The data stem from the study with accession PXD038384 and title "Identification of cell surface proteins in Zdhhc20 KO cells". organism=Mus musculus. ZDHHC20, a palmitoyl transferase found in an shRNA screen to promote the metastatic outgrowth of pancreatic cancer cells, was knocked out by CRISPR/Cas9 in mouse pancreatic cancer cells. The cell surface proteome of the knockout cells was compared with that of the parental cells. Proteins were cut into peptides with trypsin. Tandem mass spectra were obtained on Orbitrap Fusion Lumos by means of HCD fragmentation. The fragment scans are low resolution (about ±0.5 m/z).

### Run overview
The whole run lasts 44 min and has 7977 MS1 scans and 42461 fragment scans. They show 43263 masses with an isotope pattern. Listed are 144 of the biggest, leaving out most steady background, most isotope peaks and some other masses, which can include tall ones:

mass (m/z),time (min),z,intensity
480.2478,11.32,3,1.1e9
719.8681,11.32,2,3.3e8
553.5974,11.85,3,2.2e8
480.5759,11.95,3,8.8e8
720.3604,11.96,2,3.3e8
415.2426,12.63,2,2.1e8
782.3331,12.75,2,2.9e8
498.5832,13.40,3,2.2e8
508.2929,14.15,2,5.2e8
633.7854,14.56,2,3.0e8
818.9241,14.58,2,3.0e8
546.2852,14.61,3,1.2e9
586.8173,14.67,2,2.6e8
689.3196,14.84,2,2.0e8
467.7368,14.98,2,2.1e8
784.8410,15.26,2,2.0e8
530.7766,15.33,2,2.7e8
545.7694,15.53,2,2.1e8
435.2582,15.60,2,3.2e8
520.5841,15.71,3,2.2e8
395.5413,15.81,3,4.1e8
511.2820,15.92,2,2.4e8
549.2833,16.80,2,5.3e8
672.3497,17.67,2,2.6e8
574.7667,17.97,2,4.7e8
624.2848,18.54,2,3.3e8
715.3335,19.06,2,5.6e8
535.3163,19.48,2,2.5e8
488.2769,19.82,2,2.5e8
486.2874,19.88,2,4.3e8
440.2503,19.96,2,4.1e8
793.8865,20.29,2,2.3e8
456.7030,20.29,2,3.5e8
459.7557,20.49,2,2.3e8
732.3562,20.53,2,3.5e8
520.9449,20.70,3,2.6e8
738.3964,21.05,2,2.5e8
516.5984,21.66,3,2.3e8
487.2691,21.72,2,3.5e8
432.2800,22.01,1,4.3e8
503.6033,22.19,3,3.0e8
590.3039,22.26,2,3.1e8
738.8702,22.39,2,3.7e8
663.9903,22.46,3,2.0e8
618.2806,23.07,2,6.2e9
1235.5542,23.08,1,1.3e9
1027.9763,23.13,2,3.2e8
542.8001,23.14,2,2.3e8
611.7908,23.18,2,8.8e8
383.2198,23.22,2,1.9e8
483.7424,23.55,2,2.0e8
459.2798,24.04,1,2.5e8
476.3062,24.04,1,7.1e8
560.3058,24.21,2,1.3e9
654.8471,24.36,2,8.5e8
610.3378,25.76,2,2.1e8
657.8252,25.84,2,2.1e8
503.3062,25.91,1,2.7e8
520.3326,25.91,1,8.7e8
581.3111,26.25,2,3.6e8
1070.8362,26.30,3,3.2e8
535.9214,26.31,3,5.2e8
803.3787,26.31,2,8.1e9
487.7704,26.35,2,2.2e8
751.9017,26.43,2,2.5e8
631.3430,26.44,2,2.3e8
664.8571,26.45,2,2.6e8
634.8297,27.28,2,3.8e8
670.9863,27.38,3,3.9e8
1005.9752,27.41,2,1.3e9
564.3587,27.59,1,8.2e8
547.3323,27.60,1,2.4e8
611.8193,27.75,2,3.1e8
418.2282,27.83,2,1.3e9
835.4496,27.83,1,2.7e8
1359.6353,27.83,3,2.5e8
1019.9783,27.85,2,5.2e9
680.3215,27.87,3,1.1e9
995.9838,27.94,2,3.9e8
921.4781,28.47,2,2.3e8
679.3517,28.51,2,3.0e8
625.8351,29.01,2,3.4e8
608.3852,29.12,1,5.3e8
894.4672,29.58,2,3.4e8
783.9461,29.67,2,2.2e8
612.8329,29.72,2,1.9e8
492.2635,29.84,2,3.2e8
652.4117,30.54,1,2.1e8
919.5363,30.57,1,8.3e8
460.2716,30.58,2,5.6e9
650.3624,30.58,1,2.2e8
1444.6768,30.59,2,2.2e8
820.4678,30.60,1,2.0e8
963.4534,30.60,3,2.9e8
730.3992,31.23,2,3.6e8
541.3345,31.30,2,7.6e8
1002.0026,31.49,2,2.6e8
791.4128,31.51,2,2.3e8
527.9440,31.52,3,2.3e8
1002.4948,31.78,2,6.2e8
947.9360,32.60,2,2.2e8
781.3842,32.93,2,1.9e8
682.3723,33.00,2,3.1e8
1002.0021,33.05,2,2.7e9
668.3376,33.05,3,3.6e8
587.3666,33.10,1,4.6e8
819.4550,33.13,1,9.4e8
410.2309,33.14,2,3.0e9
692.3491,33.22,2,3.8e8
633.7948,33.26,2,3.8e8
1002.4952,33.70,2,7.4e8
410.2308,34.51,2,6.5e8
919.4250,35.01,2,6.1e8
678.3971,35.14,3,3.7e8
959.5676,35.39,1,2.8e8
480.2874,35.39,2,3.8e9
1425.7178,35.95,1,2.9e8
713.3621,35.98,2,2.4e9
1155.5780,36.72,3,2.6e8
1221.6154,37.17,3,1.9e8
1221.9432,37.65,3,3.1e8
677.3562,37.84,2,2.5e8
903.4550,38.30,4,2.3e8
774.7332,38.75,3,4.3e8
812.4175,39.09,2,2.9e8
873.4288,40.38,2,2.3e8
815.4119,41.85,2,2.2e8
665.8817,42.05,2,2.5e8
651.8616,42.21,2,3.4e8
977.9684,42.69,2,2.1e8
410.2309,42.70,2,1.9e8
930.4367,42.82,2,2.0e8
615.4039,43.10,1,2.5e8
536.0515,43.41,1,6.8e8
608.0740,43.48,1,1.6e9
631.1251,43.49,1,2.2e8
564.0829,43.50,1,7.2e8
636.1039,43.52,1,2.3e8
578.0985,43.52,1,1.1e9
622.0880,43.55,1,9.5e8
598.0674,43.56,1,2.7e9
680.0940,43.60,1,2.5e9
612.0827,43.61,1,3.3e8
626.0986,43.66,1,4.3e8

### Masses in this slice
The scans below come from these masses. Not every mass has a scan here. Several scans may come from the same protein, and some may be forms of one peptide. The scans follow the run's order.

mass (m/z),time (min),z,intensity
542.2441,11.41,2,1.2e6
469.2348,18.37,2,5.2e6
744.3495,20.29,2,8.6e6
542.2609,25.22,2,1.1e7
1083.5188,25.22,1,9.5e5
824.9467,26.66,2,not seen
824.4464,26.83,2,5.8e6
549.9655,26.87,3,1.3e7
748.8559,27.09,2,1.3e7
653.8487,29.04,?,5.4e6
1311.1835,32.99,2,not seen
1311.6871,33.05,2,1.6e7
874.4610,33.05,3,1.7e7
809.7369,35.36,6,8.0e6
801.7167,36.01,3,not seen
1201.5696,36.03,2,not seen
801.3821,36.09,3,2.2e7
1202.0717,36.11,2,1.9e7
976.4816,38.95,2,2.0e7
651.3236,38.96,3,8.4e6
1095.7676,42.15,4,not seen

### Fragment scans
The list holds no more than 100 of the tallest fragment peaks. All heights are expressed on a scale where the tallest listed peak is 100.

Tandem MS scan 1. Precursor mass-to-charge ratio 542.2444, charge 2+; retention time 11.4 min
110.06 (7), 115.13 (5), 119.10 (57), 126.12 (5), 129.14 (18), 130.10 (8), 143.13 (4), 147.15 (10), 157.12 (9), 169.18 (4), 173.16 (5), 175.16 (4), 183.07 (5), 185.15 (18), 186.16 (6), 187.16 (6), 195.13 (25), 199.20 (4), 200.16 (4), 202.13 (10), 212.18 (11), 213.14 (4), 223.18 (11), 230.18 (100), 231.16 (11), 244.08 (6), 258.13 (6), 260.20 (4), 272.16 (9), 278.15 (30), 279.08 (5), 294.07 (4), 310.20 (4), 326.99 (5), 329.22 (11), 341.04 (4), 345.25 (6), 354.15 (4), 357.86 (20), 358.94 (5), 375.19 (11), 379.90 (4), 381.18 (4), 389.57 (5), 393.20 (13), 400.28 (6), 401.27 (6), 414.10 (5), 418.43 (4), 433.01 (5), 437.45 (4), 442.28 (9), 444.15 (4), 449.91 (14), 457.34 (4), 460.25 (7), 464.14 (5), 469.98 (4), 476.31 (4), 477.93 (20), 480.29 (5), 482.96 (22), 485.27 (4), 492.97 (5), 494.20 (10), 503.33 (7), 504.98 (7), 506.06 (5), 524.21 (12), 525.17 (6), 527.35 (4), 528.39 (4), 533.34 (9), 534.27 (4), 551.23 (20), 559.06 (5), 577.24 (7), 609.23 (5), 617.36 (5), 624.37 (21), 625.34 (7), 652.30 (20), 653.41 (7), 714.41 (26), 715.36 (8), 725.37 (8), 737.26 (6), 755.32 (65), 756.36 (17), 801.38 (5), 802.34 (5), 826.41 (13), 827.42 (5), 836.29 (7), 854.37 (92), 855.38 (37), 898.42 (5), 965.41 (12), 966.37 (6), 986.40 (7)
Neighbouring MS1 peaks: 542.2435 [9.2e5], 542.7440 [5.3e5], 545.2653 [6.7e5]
Sequence: TQVCTGTDMK
Probability correct: 0.99
Alternatives: none
Annotated peaks: 147.15: y1 | 278.15: y2 | 393.20: y3 | 494.20: y4 | 551.23: y5 | 652.30: y6 | 755.32: y7 | 854.37: y8 | 230.18: b2 | 329.22: b3 | 129.14: y1-H2O | 260.20: y2-H2O | 375.19: y3-H2O | 476.31: y4-H2O | 737.26: y7-H2O | 965.41: y9-NH3 | 212.18: b2-H2O | 414.10: b4-H2O | 202.13: a2 | 653.41: y6 iso1 | 756.36: y7 iso1 | 855.38: y8 iso1 | 966.37: y9-NH3 iso1

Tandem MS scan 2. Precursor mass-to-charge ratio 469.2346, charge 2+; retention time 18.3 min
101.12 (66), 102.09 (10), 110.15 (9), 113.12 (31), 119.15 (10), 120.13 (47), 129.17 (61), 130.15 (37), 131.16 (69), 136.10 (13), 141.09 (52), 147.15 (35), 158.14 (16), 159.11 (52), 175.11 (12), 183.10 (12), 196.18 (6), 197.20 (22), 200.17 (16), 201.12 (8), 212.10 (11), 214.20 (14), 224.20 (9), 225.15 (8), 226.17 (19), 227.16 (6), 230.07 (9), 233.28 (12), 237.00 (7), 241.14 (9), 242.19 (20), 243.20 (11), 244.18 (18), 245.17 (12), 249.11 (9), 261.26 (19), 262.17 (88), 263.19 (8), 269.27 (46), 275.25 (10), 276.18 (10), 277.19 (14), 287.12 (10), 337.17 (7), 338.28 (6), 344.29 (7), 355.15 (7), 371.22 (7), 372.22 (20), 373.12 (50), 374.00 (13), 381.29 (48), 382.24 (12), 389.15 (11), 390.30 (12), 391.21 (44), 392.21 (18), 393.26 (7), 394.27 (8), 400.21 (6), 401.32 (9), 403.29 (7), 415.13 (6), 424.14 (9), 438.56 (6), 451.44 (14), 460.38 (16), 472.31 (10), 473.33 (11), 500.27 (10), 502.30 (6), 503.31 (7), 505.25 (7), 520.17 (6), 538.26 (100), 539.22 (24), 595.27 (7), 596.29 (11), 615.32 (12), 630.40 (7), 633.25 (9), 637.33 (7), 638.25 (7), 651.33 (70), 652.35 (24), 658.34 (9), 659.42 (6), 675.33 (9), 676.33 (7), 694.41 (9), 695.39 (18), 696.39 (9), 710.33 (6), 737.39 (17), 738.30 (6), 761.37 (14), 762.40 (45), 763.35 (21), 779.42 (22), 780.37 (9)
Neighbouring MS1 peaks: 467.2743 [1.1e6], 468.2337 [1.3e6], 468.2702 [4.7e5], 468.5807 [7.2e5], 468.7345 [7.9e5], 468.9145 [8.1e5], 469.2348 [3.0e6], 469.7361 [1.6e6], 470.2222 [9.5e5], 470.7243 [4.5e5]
Sequence: GTQLFEDK
Probability correct: 0.99
Alternatives: none
Annotated peaks: 147.15: y1 | 262.17: y2 | 391.21: y3 | 538.26: y4 | 651.33: y5 | 779.42: y6 | 390.30: y6(2+) | 159.11: b2 | 287.12: b3 | 400.21: b4 | 676.33: b6 | 129.17: y1-H2O | 244.18: y2-H2O | 520.17: y4-H2O | 761.37: y6-H2O | 141.09: b2-H2O | 658.34: b6-H2O | 131.16: a2 | 460.38: parent-H2O(2+) | 120.13: immonium F | 539.22: y4 iso1 | 652.35: y5 iso1 | 780.37: y6 iso1

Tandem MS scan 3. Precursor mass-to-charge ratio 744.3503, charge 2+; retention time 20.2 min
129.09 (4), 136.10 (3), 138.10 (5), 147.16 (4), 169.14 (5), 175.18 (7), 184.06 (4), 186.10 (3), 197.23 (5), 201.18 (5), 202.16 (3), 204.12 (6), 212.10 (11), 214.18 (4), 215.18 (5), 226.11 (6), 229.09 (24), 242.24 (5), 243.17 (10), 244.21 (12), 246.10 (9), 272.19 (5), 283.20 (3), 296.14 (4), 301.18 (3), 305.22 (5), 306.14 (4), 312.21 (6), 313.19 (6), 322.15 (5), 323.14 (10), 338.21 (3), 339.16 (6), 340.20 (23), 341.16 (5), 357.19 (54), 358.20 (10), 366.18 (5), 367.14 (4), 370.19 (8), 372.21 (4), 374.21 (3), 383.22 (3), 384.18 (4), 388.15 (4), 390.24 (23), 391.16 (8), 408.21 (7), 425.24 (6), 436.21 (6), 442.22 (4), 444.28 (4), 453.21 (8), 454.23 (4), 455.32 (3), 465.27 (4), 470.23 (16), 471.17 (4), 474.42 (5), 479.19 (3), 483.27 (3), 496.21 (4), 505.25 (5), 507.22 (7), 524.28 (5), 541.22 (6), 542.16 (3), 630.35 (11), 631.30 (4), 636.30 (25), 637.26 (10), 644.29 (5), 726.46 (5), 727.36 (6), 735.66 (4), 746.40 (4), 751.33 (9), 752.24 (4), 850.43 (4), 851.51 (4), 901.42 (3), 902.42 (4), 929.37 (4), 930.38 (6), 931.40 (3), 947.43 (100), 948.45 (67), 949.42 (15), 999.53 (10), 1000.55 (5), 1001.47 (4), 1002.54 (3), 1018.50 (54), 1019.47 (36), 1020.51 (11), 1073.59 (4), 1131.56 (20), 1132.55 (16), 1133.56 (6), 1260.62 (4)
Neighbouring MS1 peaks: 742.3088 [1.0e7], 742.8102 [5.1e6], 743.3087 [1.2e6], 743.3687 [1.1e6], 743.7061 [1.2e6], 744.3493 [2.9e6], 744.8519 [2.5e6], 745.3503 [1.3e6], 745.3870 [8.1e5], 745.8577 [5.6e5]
Sequence: NNQLAPVDMDTNR
Probability correct: 0.99
Alternatives: none
Annotated peaks: 175.18: y1 | 390.24: y3 | 505.25: y4 | 636.30: y5 | 751.33: y6 | 850.43: y7 | 947.43: y8 | 1018.50: y9 | 1131.56: y10 | 630.35: y11(2+) | 229.09: b2 | 357.19: b3 | 470.23: b4 | 541.22: b5 | 272.19: y2-NH3 | 372.21: y3-H2O | 929.37: y8-H2O | 930.38: y8-NH3 | 212.10: b2-NH3 | 339.16: b3-H2O | 340.20: b3-NH3 | 453.21: b4-NH3 | 524.28: b5-NH3 | 201.18: a2 | 442.22: a4 | 358.20: b3 iso1 | 391.16: y3 iso1 | 471.17: b4 iso1 | 637.26: y5 iso1 | 752.24: y6 iso1 | 931.40: y8-NH3 iso1 | 948.45: y8 iso1 | 1019.47: y9 iso1 | 1132.55: y10 iso1

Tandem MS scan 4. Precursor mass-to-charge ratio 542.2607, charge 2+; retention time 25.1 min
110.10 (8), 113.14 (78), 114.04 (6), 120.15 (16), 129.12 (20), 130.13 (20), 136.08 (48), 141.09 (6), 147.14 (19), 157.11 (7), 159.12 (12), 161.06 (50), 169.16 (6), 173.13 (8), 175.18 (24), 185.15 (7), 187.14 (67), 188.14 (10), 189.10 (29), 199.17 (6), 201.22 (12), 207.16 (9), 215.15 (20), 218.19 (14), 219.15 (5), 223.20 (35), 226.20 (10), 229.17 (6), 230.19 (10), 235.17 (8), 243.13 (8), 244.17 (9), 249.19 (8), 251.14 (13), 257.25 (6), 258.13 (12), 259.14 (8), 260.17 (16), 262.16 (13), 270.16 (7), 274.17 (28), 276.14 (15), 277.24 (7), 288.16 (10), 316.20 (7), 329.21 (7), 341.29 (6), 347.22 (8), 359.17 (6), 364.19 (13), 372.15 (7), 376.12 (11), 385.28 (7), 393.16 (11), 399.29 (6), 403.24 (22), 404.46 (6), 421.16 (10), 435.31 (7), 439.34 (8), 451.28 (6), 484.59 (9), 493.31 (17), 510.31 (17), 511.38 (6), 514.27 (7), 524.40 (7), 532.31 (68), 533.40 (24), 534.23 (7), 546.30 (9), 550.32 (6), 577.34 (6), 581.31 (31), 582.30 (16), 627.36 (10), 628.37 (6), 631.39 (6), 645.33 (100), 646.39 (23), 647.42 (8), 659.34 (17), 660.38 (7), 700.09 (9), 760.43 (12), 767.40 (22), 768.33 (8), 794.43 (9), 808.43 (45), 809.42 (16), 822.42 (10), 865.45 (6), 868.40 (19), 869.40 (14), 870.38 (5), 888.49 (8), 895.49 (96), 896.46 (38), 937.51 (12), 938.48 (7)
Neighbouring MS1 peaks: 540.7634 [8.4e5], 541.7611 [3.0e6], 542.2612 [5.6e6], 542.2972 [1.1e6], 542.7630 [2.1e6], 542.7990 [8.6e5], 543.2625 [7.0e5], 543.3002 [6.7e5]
Sequence: GMSYLEEVR
Probability correct: 0.99
Alternatives: none
Annotated peaks: 175.18: y1 | 274.17: y2 | 403.24: y3 | 532.31: y4 | 645.33: y5 | 808.43: y6 | 895.49: y7 | 189.10: b2 | 276.14: b3 | 157.11: y1-H2O | 257.25: y2-NH3 | 385.28: y3-H2O | 514.27: y4-H2O | 627.36: y5-H2O | 258.13: b3-H2O | 421.16: b4-H2O | 161.06: a2 | 136.08: immonium Y | 646.39: y5 iso1 | 809.42: y6 iso1 | 896.46: y7 iso1

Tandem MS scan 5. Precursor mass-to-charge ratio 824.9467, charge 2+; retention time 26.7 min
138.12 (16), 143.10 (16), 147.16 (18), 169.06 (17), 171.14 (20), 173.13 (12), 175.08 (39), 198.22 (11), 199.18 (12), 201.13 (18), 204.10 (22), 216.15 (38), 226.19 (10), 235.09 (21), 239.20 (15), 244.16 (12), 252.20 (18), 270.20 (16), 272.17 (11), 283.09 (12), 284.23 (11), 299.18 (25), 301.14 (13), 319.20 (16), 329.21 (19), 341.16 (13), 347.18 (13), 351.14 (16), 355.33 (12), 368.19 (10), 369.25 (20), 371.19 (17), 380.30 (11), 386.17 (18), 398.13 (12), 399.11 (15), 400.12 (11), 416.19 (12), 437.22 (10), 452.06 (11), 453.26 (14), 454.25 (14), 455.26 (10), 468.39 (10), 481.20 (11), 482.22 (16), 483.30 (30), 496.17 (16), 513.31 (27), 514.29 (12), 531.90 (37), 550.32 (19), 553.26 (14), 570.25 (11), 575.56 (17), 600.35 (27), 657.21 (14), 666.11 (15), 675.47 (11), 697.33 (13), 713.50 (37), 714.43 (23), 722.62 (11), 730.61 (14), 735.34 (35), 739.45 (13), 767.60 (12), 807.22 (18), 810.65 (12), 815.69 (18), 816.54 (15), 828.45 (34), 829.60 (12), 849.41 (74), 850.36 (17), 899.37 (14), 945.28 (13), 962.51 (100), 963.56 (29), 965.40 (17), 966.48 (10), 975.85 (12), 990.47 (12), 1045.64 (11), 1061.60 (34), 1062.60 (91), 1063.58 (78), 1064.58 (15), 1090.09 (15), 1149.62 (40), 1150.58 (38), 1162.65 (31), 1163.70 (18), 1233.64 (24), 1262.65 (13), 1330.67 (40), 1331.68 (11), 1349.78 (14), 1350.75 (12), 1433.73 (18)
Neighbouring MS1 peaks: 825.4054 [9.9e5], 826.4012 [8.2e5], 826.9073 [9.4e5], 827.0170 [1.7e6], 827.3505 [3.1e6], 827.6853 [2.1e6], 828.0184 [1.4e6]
Sequence: GLQSLSPHDLSPLQR picked at isotope +1
Probability correct: 0.99
Alternatives: none
Annotated peaks: 175.08: y1 | 416.19: y3 | 513.31: y4 | 600.35: y5 | 713.50: y6 | 828.45: y7 | 965.40: y8 | 483.30: y8(2+) | 1062.60: y9 | 531.90: y9(2+) | 1149.62: y10 | 1262.65: y11 | 1349.78: y12 | 675.47: y12(2+) | 739.45: y13(2+) | 171.14: b2 | 299.18: b3 | 386.17: b4 | 368.19: b4-H2O | 369.25: b4-NH3 | 481.20: b5-H2O | 482.22: b5-NH3 | 143.10: a2 | 815.69: parent-H2O(2+) | 514.29: y4 iso1 | 829.60: y7 iso1 | 966.48: y8 iso1 | 1063.58: y9 iso1 | 1350.75: y12 iso1

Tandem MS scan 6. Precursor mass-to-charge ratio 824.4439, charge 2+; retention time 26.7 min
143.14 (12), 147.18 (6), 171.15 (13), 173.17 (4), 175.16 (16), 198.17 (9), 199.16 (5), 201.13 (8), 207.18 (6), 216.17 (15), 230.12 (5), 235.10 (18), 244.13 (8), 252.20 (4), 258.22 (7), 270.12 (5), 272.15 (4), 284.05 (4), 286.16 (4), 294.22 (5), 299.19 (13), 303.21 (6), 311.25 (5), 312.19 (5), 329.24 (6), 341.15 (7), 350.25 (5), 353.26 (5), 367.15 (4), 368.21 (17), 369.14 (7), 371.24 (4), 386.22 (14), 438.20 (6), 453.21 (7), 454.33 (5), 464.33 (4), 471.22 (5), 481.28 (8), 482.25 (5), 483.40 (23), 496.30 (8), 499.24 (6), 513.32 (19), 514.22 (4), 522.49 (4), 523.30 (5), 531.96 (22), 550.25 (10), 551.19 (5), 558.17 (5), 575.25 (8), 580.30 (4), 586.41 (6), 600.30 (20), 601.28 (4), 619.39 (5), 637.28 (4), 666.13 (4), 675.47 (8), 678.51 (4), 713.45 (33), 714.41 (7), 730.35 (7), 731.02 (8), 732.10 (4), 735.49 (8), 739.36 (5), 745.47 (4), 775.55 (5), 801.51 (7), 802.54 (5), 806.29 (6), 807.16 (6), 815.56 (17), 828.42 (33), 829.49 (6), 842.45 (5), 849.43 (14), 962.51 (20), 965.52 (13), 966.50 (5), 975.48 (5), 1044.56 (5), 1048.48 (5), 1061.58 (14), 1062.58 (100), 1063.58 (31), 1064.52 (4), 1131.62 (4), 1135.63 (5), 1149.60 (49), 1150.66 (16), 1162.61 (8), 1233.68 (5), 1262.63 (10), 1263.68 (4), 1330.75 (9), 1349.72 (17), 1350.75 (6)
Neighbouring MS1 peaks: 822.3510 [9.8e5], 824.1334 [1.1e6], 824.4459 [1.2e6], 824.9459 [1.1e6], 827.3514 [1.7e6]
Sequence: GLQSLSPHDLSPLQR
Probability correct: 0.99
Alternatives: none
Annotated peaks: 175.16: y1 | 303.21: y2 | 513.32: y4 | 600.30: y5 | 713.45: y6 | 828.42: y7 | 965.52: y8 | 483.40: y8(2+) | 1062.58: y9 | 531.96: y9(2+) | 1149.60: y10 | 1262.63: y11 | 1349.72: y12 | 675.47: y12(2+) | 739.36: y13(2+) | 171.15: b2 | 299.19: b3 | 386.22: b4 | 499.24: b5 | 586.41: b6 | 1048.48: b10 | 1135.63: b11 | 286.16: y2-NH3 | 496.30: y4-NH3 | 1044.56: y9-H2O | 1131.62: y10-H2O | 368.21: b4-H2O | 481.28: b5-H2O | 143.14: a2 | 471.22: a5 | 815.56: parent-H2O(2+) | 514.22: y4 iso1 | 601.28: y5 iso1 | 714.41: y6 iso1 | 829.49: y7 iso1 | 966.50: y8 iso1 | 1063.58: y9 iso1 | 1150.66: y10 iso1 | 1263.68: y11 iso1 | 1350.75: y12 iso1

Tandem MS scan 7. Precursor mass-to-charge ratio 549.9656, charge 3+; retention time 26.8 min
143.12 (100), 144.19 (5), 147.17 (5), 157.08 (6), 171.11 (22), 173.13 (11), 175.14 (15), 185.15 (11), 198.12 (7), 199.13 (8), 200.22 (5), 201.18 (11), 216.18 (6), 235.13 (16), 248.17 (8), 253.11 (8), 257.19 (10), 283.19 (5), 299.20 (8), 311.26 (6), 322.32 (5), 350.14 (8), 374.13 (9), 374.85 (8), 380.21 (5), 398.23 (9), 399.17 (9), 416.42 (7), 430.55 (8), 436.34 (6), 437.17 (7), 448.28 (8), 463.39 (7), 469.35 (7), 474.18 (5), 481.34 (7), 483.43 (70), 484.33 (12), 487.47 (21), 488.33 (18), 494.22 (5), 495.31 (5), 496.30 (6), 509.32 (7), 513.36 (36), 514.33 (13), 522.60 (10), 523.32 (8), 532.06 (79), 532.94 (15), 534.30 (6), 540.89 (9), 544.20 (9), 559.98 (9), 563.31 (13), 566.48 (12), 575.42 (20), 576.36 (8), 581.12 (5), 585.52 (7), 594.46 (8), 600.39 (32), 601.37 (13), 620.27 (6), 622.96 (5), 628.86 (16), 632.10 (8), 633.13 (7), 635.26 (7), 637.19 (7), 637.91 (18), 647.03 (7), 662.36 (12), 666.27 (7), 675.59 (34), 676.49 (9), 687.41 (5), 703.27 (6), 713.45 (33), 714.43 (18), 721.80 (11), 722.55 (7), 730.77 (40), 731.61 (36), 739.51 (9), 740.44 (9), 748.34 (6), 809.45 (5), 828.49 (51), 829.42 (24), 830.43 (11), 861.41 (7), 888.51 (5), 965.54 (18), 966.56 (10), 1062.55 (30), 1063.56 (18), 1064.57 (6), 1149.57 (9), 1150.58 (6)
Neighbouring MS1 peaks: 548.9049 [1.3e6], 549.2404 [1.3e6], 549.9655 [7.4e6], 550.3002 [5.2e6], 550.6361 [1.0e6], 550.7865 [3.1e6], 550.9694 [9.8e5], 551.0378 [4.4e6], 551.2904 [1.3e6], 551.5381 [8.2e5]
The same neutral mass as scan 6, in a different charge state and at about the same time. The peaks in common include scan 6's y7, y8, y8(2+), y9, y9(2+), y10, y12(2+) and y13(2+).
Sequence: GLQSLSPHDLSPLQR
Probability correct: 0.99
Alternatives: none
Annotated peaks: 175.14: y1 | 416.42: y3 | 513.36: y4 | 257.19: y4(2+) | 600.39: y5 | 713.45: y6 | 828.49: y7 | 965.54: y8 | 483.43: y8(2+) | 1062.55: y9 | 532.06: y9(2+) | 1149.57: y10 | 575.42: y10(2+) | 632.10: y11(2+) | 675.59: y12(2+) | 739.51: y13(2+) | 171.11: b2 | 299.20: b3 | 398.23: y3-H2O | 496.30: y4-NH3 | 566.48: y10-H2O(2+) | 481.34: b5-H2O | 143.12: a2 | 544.20: parent-H2O(3+) | 514.33: y4 iso1 | 601.37: y5 iso1 | 714.43: y6 iso1 | 829.42: y7 iso1 | 966.56: y8 iso1 | 1063.56: y9 iso1 | 1150.58: y10 iso1

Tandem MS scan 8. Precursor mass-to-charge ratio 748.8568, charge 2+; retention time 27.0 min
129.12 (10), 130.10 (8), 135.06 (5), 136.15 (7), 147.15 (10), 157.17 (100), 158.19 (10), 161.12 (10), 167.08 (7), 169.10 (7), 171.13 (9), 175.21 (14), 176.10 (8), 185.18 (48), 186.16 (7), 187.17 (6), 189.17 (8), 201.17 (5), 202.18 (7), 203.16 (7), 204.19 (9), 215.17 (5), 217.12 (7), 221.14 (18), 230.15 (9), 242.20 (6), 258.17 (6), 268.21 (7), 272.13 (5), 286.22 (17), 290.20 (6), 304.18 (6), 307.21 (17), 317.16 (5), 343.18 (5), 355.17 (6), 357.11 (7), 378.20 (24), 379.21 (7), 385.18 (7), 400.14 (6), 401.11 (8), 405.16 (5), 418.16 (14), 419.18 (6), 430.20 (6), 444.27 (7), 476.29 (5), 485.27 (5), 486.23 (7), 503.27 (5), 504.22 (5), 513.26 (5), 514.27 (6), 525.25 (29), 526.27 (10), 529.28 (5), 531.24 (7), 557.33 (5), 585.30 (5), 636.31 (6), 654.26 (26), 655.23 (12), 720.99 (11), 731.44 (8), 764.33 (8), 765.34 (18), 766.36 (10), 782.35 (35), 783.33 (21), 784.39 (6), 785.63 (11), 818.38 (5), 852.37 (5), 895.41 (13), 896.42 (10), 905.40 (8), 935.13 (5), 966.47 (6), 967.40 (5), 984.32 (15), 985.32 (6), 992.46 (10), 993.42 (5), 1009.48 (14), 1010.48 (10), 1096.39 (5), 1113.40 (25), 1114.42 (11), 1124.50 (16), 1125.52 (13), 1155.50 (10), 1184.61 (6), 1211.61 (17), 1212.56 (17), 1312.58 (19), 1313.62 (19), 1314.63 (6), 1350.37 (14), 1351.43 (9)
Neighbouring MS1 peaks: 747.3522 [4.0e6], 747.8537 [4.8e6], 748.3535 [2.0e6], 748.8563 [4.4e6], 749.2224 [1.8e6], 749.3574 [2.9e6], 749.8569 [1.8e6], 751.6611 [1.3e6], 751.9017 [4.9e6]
Sequence: AITSDNIQEFAGCK
Probability correct: 0.98
Alternatives: none
Annotated peaks: 147.15: y1 | 307.21: y3 | 378.20: y4 | 525.25: y5 | 654.26: y6 | 782.35: y7 | 895.41: y8 | 1009.48: y9 | 1124.50: y10 | 1211.61: y11 | 1312.58: y12 | 185.18: b2 | 286.22: b3 | 129.12: y1-H2O | 290.20: y3-NH3 | 636.31: y6-H2O | 764.33: y7-H2O | 765.34: y7-NH3 | 992.46: y9-NH3 | 167.08: b2-H2O | 268.21: b3-H2O | 355.17: b4-H2O | 585.30: b6-NH3 | 157.17: a2 | 258.17: a3 | 379.21: y4 iso1 | 526.27: y5 iso1 | 655.23: y6 iso1 | 766.36: y7-NH3 iso1 | 783.33: y7 iso1 | 993.42: y9-NH3 iso1 | 1010.48: y9 iso1 | 1125.52: y10 iso1 | 1313.62: y12 iso1

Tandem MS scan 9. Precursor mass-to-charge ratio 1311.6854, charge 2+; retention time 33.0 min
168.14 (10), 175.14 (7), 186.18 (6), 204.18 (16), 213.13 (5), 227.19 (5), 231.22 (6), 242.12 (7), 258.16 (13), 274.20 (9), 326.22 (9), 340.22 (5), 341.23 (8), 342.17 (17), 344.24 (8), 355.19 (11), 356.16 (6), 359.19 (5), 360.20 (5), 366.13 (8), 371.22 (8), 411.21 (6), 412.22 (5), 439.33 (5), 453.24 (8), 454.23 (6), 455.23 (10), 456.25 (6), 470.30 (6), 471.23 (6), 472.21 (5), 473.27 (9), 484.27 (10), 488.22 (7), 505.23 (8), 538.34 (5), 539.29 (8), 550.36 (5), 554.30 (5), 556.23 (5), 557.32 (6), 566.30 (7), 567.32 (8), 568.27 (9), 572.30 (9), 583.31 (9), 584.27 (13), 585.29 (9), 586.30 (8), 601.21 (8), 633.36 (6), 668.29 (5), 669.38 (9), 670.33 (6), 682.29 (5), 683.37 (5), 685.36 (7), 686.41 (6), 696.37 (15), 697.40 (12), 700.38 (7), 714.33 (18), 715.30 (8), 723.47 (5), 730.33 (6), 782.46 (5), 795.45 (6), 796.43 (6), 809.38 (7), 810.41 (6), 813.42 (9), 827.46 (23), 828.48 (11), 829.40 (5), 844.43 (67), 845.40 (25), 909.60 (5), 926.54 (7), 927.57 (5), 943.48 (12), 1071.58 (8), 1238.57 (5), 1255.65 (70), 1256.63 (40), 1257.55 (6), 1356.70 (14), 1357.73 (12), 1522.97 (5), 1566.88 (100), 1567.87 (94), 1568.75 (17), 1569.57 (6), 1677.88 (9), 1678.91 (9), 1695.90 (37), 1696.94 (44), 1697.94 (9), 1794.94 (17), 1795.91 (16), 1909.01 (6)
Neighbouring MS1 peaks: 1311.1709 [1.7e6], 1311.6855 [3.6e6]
Sequence: LLQETELVEPLTPSGAVPNQAQMR picked at isotope +1
Probability correct: 0.99
Alternatives: none
Annotated peaks: 175.14: y1 | 505.23: y4 | 633.36: y5 | 844.43: y7 | 943.48: y8 | 1071.58: y10 | 1255.65: y12 | 1356.70: y13 | 1566.88: y15 | 1695.90: y16 | 1794.94: y17 | 227.19: b2 | 355.19: b3 | 484.27: b4 | 714.33: b6 | 827.46: b7 | 926.54: b8 | 488.22: y4-NH3 | 730.33: y6-NH3 | 1238.57: y12-NH3 | 1677.88: y16-H2O | 567.32: b5-H2O | 568.27: b5-NH3 | 696.37: b6-H2O | 809.38: b7-H2O | 909.60: b8-NH3 | 557.32: a5 | 715.30: b6 iso1 | 828.48: b7 iso1 | 845.40: y7 iso1 | 1256.63: y12 iso1 | 1357.73: y13 iso1 | 1567.87: y15 iso1 | 1696.94: y16 iso1 | 1795.91: y17 iso1

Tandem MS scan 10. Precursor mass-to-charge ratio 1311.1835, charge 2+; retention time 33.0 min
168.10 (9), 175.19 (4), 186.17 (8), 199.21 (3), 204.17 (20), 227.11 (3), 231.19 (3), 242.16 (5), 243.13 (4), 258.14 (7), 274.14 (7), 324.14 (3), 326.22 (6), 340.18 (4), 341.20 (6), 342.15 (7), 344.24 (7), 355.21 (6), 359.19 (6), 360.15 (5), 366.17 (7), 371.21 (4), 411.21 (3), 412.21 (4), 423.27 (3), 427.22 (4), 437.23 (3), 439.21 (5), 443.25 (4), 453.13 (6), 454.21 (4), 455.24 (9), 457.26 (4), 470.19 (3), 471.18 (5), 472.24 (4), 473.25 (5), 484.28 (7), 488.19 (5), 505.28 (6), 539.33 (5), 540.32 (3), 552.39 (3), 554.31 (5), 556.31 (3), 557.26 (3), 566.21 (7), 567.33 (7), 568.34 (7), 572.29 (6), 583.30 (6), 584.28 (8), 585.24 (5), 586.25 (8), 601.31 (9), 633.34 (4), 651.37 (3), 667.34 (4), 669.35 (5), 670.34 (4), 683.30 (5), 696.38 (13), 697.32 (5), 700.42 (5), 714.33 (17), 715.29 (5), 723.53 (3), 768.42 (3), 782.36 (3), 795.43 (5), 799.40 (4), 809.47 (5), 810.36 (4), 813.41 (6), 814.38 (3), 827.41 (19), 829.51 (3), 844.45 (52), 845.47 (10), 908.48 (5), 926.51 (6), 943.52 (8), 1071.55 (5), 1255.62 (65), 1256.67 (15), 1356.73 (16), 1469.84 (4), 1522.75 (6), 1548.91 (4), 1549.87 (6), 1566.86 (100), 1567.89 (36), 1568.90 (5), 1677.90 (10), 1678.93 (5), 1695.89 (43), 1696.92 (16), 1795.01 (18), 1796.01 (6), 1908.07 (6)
Sequence: LLQETELVEPLTPSGAVPNQAQMR
Probability correct: 0.99
Alternatives: none
Annotated peaks: 175.19: y1 | 505.28: y4 | 633.34: y5 | 844.45: y7 | 943.52: y8 | 1071.55: y10 | 1255.62: y12 | 1356.73: y13 | 1469.84: y14 | 1566.86: y15 | 1695.89: y16 | 1795.01: y17 | 1908.07: y18 | 227.11: b2 | 355.21: b3 | 484.28: b4 | 714.33: b6 | 488.19: y4-NH3 | 1548.91: y15-H2O | 1549.87: y15-NH3 | 1677.90: y16-H2O | 568.34: b5-NH3 | 696.38: b6-H2O | 809.47: b7-H2O | 908.48: b8-H2O | 199.21: a2 | 799.40: a7 | 827.41: b7 or y7-NH3 | 715.29: b6 iso1 | 845.47: y7 iso1 | 1256.67: y12 iso1 | 1567.89: y15 iso1 | 1696.92: y16 iso1 | 1796.01: y17 iso1

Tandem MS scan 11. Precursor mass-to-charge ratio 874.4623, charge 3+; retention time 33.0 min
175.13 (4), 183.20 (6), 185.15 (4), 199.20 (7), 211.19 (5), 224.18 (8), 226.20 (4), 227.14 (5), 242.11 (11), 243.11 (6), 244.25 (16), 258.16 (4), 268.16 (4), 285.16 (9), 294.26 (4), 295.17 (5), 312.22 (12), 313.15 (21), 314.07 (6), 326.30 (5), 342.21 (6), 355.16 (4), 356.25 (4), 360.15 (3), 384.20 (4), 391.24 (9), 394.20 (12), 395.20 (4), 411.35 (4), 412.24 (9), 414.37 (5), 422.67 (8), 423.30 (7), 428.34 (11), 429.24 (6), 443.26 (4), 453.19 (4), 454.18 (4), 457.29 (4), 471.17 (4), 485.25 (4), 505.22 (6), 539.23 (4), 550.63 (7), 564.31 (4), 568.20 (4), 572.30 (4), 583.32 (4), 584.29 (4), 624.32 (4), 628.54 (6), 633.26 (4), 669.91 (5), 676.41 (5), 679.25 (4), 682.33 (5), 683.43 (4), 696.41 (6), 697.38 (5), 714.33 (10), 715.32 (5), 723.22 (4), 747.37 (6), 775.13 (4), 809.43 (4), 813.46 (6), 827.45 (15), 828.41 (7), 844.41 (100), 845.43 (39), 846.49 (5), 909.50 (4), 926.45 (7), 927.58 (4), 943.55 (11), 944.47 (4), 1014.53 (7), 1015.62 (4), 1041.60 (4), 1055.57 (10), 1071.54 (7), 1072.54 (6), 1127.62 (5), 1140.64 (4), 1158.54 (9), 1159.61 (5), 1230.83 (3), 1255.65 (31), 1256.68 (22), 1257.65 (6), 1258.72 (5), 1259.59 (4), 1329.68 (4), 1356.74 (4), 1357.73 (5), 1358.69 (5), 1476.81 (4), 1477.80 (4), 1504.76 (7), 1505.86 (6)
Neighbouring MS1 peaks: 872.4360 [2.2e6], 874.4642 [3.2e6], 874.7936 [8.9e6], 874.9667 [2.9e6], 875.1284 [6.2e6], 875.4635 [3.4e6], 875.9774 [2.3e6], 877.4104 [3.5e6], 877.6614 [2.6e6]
The same neutral mass as scan 10, at another charge and at about the same time. The peaks in common include scan 10's y1, y4, y5, y7, y8, y10, y12 and y13.
Sequence: LLQETELVEPLTPSGAVPNQAQMR
Probability correct: 0.99
Alternatives: none
Annotated peaks: 175.13: y1 | 505.22: y4 | 633.26: y5 | 747.37: y6 | 844.41: y7 | 422.67: y7(2+) | 943.55: y8 | 1014.53: y9 | 1071.54: y10 | 1158.54: y11 | 1255.65: y12 | 1356.74: y13 | 227.14: b2 | 355.16: b3 | 714.33: b6 | 827.45: b7 | 1055.57: b9 | 809.43: b7-H2O | 909.50: b8-NH3 | 199.20: a2 | 715.32: b6 iso1 | 828.41: b7 iso1 | 845.43: y7 iso1 | 944.47: y8 iso1 | 1015.62: y9 iso1 | 1072.54: y10 iso1 | 1159.61: y11 iso1 | 1256.68: y12 iso1

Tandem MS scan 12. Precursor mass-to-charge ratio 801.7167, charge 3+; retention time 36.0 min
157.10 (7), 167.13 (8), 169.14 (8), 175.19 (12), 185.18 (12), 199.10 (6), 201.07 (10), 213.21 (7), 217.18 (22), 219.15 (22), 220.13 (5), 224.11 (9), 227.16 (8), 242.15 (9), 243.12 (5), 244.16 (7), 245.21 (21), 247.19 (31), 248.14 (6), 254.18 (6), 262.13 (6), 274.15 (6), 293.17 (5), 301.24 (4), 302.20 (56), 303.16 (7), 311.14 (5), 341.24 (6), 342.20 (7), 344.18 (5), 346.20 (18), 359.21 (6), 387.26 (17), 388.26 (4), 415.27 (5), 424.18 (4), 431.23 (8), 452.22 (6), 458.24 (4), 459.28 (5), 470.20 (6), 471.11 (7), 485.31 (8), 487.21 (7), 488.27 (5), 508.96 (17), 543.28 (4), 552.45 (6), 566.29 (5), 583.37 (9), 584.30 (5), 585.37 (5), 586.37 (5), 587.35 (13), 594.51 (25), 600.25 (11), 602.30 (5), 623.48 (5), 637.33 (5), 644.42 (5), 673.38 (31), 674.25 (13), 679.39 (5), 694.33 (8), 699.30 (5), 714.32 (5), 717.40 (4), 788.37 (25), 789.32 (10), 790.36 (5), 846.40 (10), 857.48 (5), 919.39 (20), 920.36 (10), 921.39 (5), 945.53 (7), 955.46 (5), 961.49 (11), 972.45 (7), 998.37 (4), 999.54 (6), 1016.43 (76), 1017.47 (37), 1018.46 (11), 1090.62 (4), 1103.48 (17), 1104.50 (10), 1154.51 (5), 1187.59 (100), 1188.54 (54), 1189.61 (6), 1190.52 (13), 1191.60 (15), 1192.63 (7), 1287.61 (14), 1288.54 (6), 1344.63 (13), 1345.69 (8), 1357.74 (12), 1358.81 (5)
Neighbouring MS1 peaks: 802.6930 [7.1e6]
Sequence: FVVIQNEDLGPSSPMDSTFYR picked at isotope +1
Probability correct: 0.99
Alternatives: none
Annotated peaks: 175.19: y1 | 485.31: y3 | 586.37: y4 | 673.38: y5 | 788.37: y6 | 919.39: y7 | 1016.43: y8 | 508.96: y8(2+) | 1103.48: y9 | 1190.52: y10 | 1287.61: y11 | 644.42: y11(2+) | 1344.63: y12 | 972.45: y17(2+) | 247.19: b2 | 346.20: b3 | 459.28: b4 | 587.35: b5 | 945.53: b8 | 694.33: b13(2+) | 157.10: y1-H2O | 219.15: a2 | 674.25: y5 iso1 | 789.32: y6 iso1 | 920.36: y7 iso1 | 1017.47: y8 iso1 | 1104.50: y9 iso1 | 1288.54: y11 iso1 | 1345.69: y12 iso1

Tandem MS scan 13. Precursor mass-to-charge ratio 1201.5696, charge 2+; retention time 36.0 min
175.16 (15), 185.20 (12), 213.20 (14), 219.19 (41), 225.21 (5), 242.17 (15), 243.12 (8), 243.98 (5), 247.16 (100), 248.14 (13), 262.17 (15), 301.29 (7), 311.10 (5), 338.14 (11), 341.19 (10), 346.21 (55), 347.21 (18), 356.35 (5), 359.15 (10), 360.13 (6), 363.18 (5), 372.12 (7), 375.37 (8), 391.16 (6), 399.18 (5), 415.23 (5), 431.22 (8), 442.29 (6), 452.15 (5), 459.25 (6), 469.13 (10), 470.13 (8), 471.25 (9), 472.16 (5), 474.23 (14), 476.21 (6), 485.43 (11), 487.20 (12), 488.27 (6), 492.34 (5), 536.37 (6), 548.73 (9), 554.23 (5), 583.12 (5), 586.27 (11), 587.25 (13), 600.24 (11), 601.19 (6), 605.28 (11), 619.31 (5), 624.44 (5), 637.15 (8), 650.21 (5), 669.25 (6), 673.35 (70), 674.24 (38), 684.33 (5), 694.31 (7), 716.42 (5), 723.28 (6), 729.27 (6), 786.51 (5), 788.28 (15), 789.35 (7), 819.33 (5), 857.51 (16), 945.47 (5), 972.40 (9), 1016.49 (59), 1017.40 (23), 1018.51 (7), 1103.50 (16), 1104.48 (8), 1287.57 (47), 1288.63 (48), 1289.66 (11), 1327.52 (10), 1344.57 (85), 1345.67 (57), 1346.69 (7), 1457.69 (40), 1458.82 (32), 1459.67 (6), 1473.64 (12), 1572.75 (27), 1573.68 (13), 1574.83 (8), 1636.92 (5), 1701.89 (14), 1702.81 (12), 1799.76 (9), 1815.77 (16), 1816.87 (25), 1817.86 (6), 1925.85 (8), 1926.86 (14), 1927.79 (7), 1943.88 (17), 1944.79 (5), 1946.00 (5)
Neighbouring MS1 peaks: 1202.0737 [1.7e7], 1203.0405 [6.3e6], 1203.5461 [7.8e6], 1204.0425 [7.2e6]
Sequence: FVVIQNEDLGPSSPMDSTFYR
Probability correct: 0.99
Alternatives: none
Annotated peaks: 175.16: y1 | 338.14: y2 | 485.43: y3 | 586.27: y4 | 673.35: y5 | 788.28: y6 | 1016.49: y8 | 1103.50: y9 | 1287.57: y11 | 1344.57: y12 | 1457.69: y13 | 729.27: y13(2+) | 1572.75: y14 | 1701.89: y15 | 1815.77: y16 | 1943.88: y17 | 972.40: y17(2+) | 247.16: b2 | 346.21: b3 | 459.25: b4 | 945.47: b8 | 1816.87: b17 | 1327.52: y12-NH3 | 1925.85: y17-H2O | 1926.86: y17-NH3 | 442.29: b4-NH3 | 684.33: b6-NH3 | 1799.76: b17-NH3 | 219.19: a2 | 431.22: a4 | 674.24: y5 iso1 | 789.35: y6 iso1 | 1017.40: y8 iso1 | 1104.48: y9 iso1 | 1345.67: y12 iso1 | 1458.82: y13 iso1 | 1573.68: y14 iso1 | 1702.81: y15 iso1 | 1817.86: b17 iso1 | 1927.79: y17-NH3 iso1 | 1944.79: y17 iso1

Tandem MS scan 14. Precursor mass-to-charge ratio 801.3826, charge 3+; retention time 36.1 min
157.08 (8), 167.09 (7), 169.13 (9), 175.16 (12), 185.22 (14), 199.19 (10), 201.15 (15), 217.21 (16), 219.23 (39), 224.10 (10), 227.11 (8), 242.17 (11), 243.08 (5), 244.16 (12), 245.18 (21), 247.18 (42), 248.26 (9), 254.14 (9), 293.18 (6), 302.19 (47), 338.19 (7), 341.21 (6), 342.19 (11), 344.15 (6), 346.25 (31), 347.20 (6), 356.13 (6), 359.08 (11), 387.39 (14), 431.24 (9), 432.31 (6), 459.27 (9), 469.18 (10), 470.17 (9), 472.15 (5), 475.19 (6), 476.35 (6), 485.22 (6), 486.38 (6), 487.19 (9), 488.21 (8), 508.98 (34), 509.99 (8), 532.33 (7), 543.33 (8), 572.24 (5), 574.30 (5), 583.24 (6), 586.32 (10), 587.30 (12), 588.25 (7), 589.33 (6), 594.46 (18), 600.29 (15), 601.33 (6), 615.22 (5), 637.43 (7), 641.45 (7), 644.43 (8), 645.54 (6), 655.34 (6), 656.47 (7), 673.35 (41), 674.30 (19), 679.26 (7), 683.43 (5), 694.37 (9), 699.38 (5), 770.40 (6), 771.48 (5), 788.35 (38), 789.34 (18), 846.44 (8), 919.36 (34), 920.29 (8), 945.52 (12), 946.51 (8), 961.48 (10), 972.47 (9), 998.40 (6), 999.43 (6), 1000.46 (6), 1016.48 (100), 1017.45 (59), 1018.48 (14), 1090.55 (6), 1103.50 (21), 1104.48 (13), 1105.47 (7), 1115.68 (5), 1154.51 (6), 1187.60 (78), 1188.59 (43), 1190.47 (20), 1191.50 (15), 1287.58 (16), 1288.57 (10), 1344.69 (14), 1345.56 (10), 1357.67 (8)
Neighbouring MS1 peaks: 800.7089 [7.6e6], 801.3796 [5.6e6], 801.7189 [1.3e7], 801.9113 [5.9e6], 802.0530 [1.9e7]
Same neutral mass as scan 13, in a different charge state and at about the same time. Recurring here: that scan's y4, y5, y6, y8, y9, y11, y12 and y17(2+).
Sequence: FVVIQNEDLGPSSPMDSTFYR
Probability correct: 0.99
Alternatives: none
Annotated peaks: 175.16: y1 | 338.19: y2 | 485.22: y3 | 586.32: y4 | 673.35: y5 | 788.35: y6 | 919.36: y7 | 1016.48: y8 | 508.98: y8(2+) | 1103.50: y9 | 1190.47: y10 | 1287.58: y11 | 644.43: y11(2+) | 1344.69: y12 | 972.47: y17(2+) | 247.18: b2 | 346.25: b3 | 459.27: b4 | 945.52: b8 | 1115.68: b10 | 157.08: y1-H2O | 655.34: y5-H2O | 770.40: y6-H2O | 998.40: y8-H2O | 999.43: y8-NH3 | 683.43: b6-H2O | 641.45: b12-H2O(2+) | 219.23: a2 | 674.30: y5 iso1 | 789.34: y6 iso1 | 920.29: y7 iso1 | 946.51: b8 iso1 | 1017.45: y8 iso1 | 1104.48: y9 iso1 | 1191.50: y10 iso1 | 1288.57: y11 iso1 | 1345.56: y12 iso1

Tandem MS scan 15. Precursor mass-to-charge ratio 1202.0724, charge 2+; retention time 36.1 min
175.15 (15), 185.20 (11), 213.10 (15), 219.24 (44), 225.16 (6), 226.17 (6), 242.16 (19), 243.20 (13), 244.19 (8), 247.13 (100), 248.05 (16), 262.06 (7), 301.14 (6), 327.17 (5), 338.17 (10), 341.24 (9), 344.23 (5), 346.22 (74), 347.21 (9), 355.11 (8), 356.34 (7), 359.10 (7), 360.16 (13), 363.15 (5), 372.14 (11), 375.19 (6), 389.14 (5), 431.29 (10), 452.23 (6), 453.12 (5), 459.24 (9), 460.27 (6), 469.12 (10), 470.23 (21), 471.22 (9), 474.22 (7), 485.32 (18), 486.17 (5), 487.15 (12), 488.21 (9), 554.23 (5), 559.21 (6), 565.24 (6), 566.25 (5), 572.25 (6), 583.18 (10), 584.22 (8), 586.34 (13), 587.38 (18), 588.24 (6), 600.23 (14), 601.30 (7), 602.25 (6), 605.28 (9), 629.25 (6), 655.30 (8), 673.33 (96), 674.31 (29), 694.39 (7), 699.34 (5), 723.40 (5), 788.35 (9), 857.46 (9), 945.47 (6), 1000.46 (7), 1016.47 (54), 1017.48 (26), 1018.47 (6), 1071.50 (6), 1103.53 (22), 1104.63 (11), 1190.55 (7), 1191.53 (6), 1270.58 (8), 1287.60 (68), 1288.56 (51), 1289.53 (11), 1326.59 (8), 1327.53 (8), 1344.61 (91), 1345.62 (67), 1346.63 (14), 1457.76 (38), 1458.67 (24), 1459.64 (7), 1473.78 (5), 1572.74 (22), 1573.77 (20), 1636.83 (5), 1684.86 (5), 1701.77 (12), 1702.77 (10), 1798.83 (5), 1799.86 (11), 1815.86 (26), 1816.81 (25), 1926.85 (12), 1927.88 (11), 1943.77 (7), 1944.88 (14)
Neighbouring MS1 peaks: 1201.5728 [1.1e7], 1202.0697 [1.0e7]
Sequence: FVVIQNEDLGPSSPMDSTFYR picked at isotope +1
Probability correct: 0.98
Alternatives: none
Annotated peaks: 175.15: y1 | 338.17: y2 | 485.32: y3 | 586.34: y4 | 673.33: y5 | 788.35: y6 | 1016.47: y8 | 1103.53: y9 | 1190.55: y10 | 1287.60: y11 | 1344.61: y12 | 1457.76: y13 | 1572.74: y14 | 1701.77: y15 | 1815.86: y16 | 1943.77: y17 | 247.13: b2 | 346.22: b3 | 459.24: b4 | 587.38: b5 | 945.47: b8 | 655.30: y5-H2O | 1270.58: y11-NH3 | 1326.59: y12-H2O | 1684.86: y15-NH3 | 1926.85: y17-NH3 | 1799.86: b17-NH3 | 219.24: a2 | 431.29: a4 | 486.17: y3 iso1 | 588.24: b5 iso1 | 674.31: y5 iso1 | 1017.48: y8 iso1 | 1104.63: y9 iso1 | 1191.53: y10 iso1 | 1288.56: y11 iso1 | 1345.62: y12 iso1 | 1458.67: y13 iso1 | 1573.77: y14 iso1 | 1702.77: y15 iso1 | 1927.88: y17-NH3 iso1

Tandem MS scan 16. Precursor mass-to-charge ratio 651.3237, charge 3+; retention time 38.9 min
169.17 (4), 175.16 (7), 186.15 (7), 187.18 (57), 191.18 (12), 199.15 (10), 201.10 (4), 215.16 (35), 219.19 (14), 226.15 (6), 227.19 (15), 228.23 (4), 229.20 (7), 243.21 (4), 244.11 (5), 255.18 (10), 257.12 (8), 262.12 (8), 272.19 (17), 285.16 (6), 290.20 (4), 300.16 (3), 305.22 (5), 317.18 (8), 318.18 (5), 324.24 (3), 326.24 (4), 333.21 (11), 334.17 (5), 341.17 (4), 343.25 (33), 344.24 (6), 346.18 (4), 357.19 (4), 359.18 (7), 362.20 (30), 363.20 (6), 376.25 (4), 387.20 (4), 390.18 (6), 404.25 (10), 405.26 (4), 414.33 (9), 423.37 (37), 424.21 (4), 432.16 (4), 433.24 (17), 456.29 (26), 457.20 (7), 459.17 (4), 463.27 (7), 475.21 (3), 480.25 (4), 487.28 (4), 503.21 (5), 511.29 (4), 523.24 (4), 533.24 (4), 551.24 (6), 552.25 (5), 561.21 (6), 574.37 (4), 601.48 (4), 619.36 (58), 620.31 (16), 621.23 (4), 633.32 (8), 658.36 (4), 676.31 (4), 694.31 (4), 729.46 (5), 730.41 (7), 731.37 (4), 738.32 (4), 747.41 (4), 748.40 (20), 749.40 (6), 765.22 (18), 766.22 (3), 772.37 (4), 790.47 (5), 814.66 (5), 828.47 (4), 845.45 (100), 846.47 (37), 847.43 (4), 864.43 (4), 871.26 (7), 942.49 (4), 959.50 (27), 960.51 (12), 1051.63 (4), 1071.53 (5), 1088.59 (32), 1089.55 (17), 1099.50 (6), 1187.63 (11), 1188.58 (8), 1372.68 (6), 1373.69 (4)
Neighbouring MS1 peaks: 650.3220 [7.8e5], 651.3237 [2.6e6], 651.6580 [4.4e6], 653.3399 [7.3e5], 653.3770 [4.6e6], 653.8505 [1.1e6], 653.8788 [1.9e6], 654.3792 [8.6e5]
Sequence: DVFAFGGAVENPEYLAPR
Probability correct: 0.99
Alternatives: none
Annotated peaks: 175.16: y1 | 272.19: y2 | 343.25: y3 | 456.29: y4 | 619.36: y5 | 748.40: y6 | 845.45: y7 | 423.37: y7(2+) | 959.50: y8 | 1088.59: y9 | 1187.63: y10 | 1372.68: y13 | 215.16: b2 | 362.20: b3 | 433.24: b4 | 694.31: b7 | 864.43: b9 | 255.18: y2-NH3 | 326.24: y3-NH3 | 730.41: y6-H2O | 828.47: y7-NH3 | 942.49: y8-NH3 | 676.31: b7-H2O | 747.41: b8-H2O | 187.18: a2 | 363.20: b3 iso1 | 457.20: y4 iso1 | 620.31: y5 iso1 | 749.40: y6 iso1 | 846.47: y7 iso1 | 960.51: y8 iso1 | 1188.58: y10 iso1 | 1373.69: y13 iso1

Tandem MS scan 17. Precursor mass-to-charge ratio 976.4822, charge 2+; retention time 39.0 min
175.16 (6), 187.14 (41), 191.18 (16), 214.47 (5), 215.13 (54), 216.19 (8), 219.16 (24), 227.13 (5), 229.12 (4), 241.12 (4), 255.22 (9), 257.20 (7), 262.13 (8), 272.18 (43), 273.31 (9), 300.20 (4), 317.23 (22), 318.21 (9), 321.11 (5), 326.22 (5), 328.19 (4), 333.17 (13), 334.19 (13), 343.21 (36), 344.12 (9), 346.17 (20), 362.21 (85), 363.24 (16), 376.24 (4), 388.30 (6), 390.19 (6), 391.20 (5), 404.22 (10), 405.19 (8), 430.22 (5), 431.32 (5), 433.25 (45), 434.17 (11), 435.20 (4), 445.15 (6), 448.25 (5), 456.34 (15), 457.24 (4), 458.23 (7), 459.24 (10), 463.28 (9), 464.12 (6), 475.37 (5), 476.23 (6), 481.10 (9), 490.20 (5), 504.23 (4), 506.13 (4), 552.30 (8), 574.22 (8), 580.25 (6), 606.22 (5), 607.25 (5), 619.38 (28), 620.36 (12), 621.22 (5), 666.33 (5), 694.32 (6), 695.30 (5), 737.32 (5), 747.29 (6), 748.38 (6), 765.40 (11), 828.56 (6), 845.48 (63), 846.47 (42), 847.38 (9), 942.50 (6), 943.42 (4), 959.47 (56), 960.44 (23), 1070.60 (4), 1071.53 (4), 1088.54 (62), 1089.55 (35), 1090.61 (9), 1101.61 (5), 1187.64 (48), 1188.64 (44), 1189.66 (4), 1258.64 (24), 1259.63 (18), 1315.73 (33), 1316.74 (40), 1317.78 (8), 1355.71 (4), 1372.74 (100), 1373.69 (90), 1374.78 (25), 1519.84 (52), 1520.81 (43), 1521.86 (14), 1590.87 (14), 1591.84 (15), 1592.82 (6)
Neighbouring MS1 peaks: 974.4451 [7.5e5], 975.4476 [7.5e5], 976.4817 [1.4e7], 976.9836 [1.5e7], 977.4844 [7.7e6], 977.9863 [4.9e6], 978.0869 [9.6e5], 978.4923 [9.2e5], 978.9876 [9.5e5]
Same neutral mass as scan 16, in a different charge state and at about the same time. The peaks in common include scan 16's y4, y5, y6, y7, y8, y9, y10 and y13.
Sequence: DVFAFGGAVENPEYLAPR
Probability correct: 0.99
Alternatives: none
Annotated peaks: 175.16: y1 | 272.18: y2 | 343.21: y3 | 456.34: y4 | 619.38: y5 | 748.38: y6 | 845.48: y7 | 959.47: y8 | 1088.54: y9 | 1187.64: y10 | 1258.64: y11 | 1315.73: y12 | 1372.74: y13 | 1519.84: y14 | 1590.87: y15 | 215.13: b2 | 362.21: b3 | 433.25: b4 | 580.25: b5 | 694.32: b7 | 765.40: b8 | 255.22: y2-NH3 | 326.22: y3-NH3 | 942.50: y8-NH3 | 1070.60: y9-H2O | 1355.71: y13-NH3 | 747.29: b8-H2O | 187.14: a2 | 552.30: a5 | 666.33: a7 | 737.32: a8 | 363.24: b3 iso1 | 434.17: b4 iso1 | 457.24: y4 iso1 | 620.36: y5 iso1 | 846.47: y7 iso1 | 943.42: y8-NH3 iso1 | 960.44: y8 iso1 | 1089.55: y9 iso1 | 1188.64: y10 iso1 | 1259.63: y11 iso1 | 1373.69: y13 iso1 | 1520.81: y14 iso1 | 1591.84: y15 iso1

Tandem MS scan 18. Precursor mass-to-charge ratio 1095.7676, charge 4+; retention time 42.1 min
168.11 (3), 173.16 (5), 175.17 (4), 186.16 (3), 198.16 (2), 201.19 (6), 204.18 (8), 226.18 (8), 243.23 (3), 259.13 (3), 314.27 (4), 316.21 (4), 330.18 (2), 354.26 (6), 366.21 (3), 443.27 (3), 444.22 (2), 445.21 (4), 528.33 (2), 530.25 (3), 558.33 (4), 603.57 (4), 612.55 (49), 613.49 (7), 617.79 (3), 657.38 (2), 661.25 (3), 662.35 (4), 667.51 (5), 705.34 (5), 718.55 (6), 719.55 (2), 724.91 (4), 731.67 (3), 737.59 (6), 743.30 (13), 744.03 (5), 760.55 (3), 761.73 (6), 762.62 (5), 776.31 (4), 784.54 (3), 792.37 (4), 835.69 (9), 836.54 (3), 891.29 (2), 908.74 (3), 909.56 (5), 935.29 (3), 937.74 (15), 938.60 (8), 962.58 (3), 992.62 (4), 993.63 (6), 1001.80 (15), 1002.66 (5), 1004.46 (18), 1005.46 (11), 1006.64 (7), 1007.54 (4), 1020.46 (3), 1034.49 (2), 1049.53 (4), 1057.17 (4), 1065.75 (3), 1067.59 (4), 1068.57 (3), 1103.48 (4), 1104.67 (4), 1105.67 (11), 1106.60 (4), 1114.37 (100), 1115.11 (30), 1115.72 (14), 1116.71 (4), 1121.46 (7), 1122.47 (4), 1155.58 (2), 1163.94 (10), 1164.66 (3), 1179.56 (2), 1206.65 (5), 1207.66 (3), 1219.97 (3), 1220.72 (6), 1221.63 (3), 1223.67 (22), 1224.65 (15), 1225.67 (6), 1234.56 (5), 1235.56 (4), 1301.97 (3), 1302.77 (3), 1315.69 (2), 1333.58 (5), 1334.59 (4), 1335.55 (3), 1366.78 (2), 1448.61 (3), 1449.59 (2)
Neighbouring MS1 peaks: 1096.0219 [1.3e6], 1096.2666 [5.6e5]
Sequence: SLLEDDDM[Oxidation]GELVDAEEYLVPQQGFFSPDPALGTGSTAHRR picked at isotope +1
Probability correct: 0.80
Alternatives: SLLEDDDM[Oxidation]GELVDAEEYLVPQQ[Deamidated]GFFSPDPALGTGSTAHRR, 0.10; SLLEDDDM[Oxidation]GELVDAEEYLVPQ[Deamidated]QGFFSPDPALGTGSTAHRR, 0.05
Annotated peaks, taking the likeliest candidate: 175.17: y1 | 784.54: y7 | 1223.67: y12 | 612.55: y12(2+) | 835.69: y16(2+) | 937.74: y18(2+) | 1001.80: y19(2+) | 1065.75: y20(2+) | 1114.37: y21(2+) | 743.30: y21(3+) | 1163.94: y22(2+) | 201.19: b2 | 558.33: b5 | 935.29: b8 | 1121.46: b10 | 1234.56: b11 | 1333.58: b12 | 1448.61: b13 | 1103.48: b10-H2O | 173.16: a2 | 1122.47: b10 iso1 | 1224.65: y12 iso1 | 1235.56: b11 iso1 | 1334.59: b12 iso1 | 1449.59: b13 iso1

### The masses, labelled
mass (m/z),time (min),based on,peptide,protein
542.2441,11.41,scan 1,TQVCTGTDMK,Erbb2
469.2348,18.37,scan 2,GTQLFEDK,Erbb2
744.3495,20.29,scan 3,NNQLAPVDMDTNR,Erbb2
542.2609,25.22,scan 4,GMSYLEEVR,Erbb2
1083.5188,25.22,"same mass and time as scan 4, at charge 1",GMSYLEEVR,Erbb2
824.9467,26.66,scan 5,GLQSLSPHDLSPLQR picked at isotope +1,Erbb2
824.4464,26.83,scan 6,GLQSLSPHDLSPLQR,Erbb2
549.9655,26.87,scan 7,GLQSLSPHDLSPLQR,Erbb2
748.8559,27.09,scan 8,AITSDNIQEFAGCK,Erbb2
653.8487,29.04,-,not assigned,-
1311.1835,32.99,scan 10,LLQETELVEPLTPSGAVPNQAQMR,Erbb2
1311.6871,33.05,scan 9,LLQETELVEPLTPSGAVPNQAQMR picked at isotope +1,Erbb2
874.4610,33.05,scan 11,LLQETELVEPLTPSGAVPNQAQMR,Erbb2
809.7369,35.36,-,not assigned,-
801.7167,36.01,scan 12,FVVIQNEDLGPSSPMDSTFYR picked at isotope +1,Erbb2
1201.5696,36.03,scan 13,FVVIQNEDLGPSSPMDSTFYR,Erbb2
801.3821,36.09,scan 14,FVVIQNEDLGPSSPMDSTFYR,Erbb2
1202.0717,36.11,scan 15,FVVIQNEDLGPSSPMDSTFYR picked at isotope +1,Erbb2
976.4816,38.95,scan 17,DVFAFGGAVENPEYLAPR,Erbb2
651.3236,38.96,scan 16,DVFAFGGAVENPEYLAPR,Erbb2
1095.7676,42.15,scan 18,SLLEDDDM[Oxidation]GELVDAEEYLVPQQGFFSPDPALGTGSTAHRR picked at isotope +1 (uncertain),Erbb2

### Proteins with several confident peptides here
- Scans 1, 2, 3, 4, 5, 6, 7, 8, 9, 10, 11, 12, 13, 14, 15, 16, 17 and 18: 10 peptides of Receptor tyrosine-protein kinase erbB-2 (Erbb2, P70424). These scans cover residues 23-32, 104-111, 177-189, 356-369, 691-714, 833-841, 987-1047, 1098-1112 and 1184-1201 of its 1256 residues.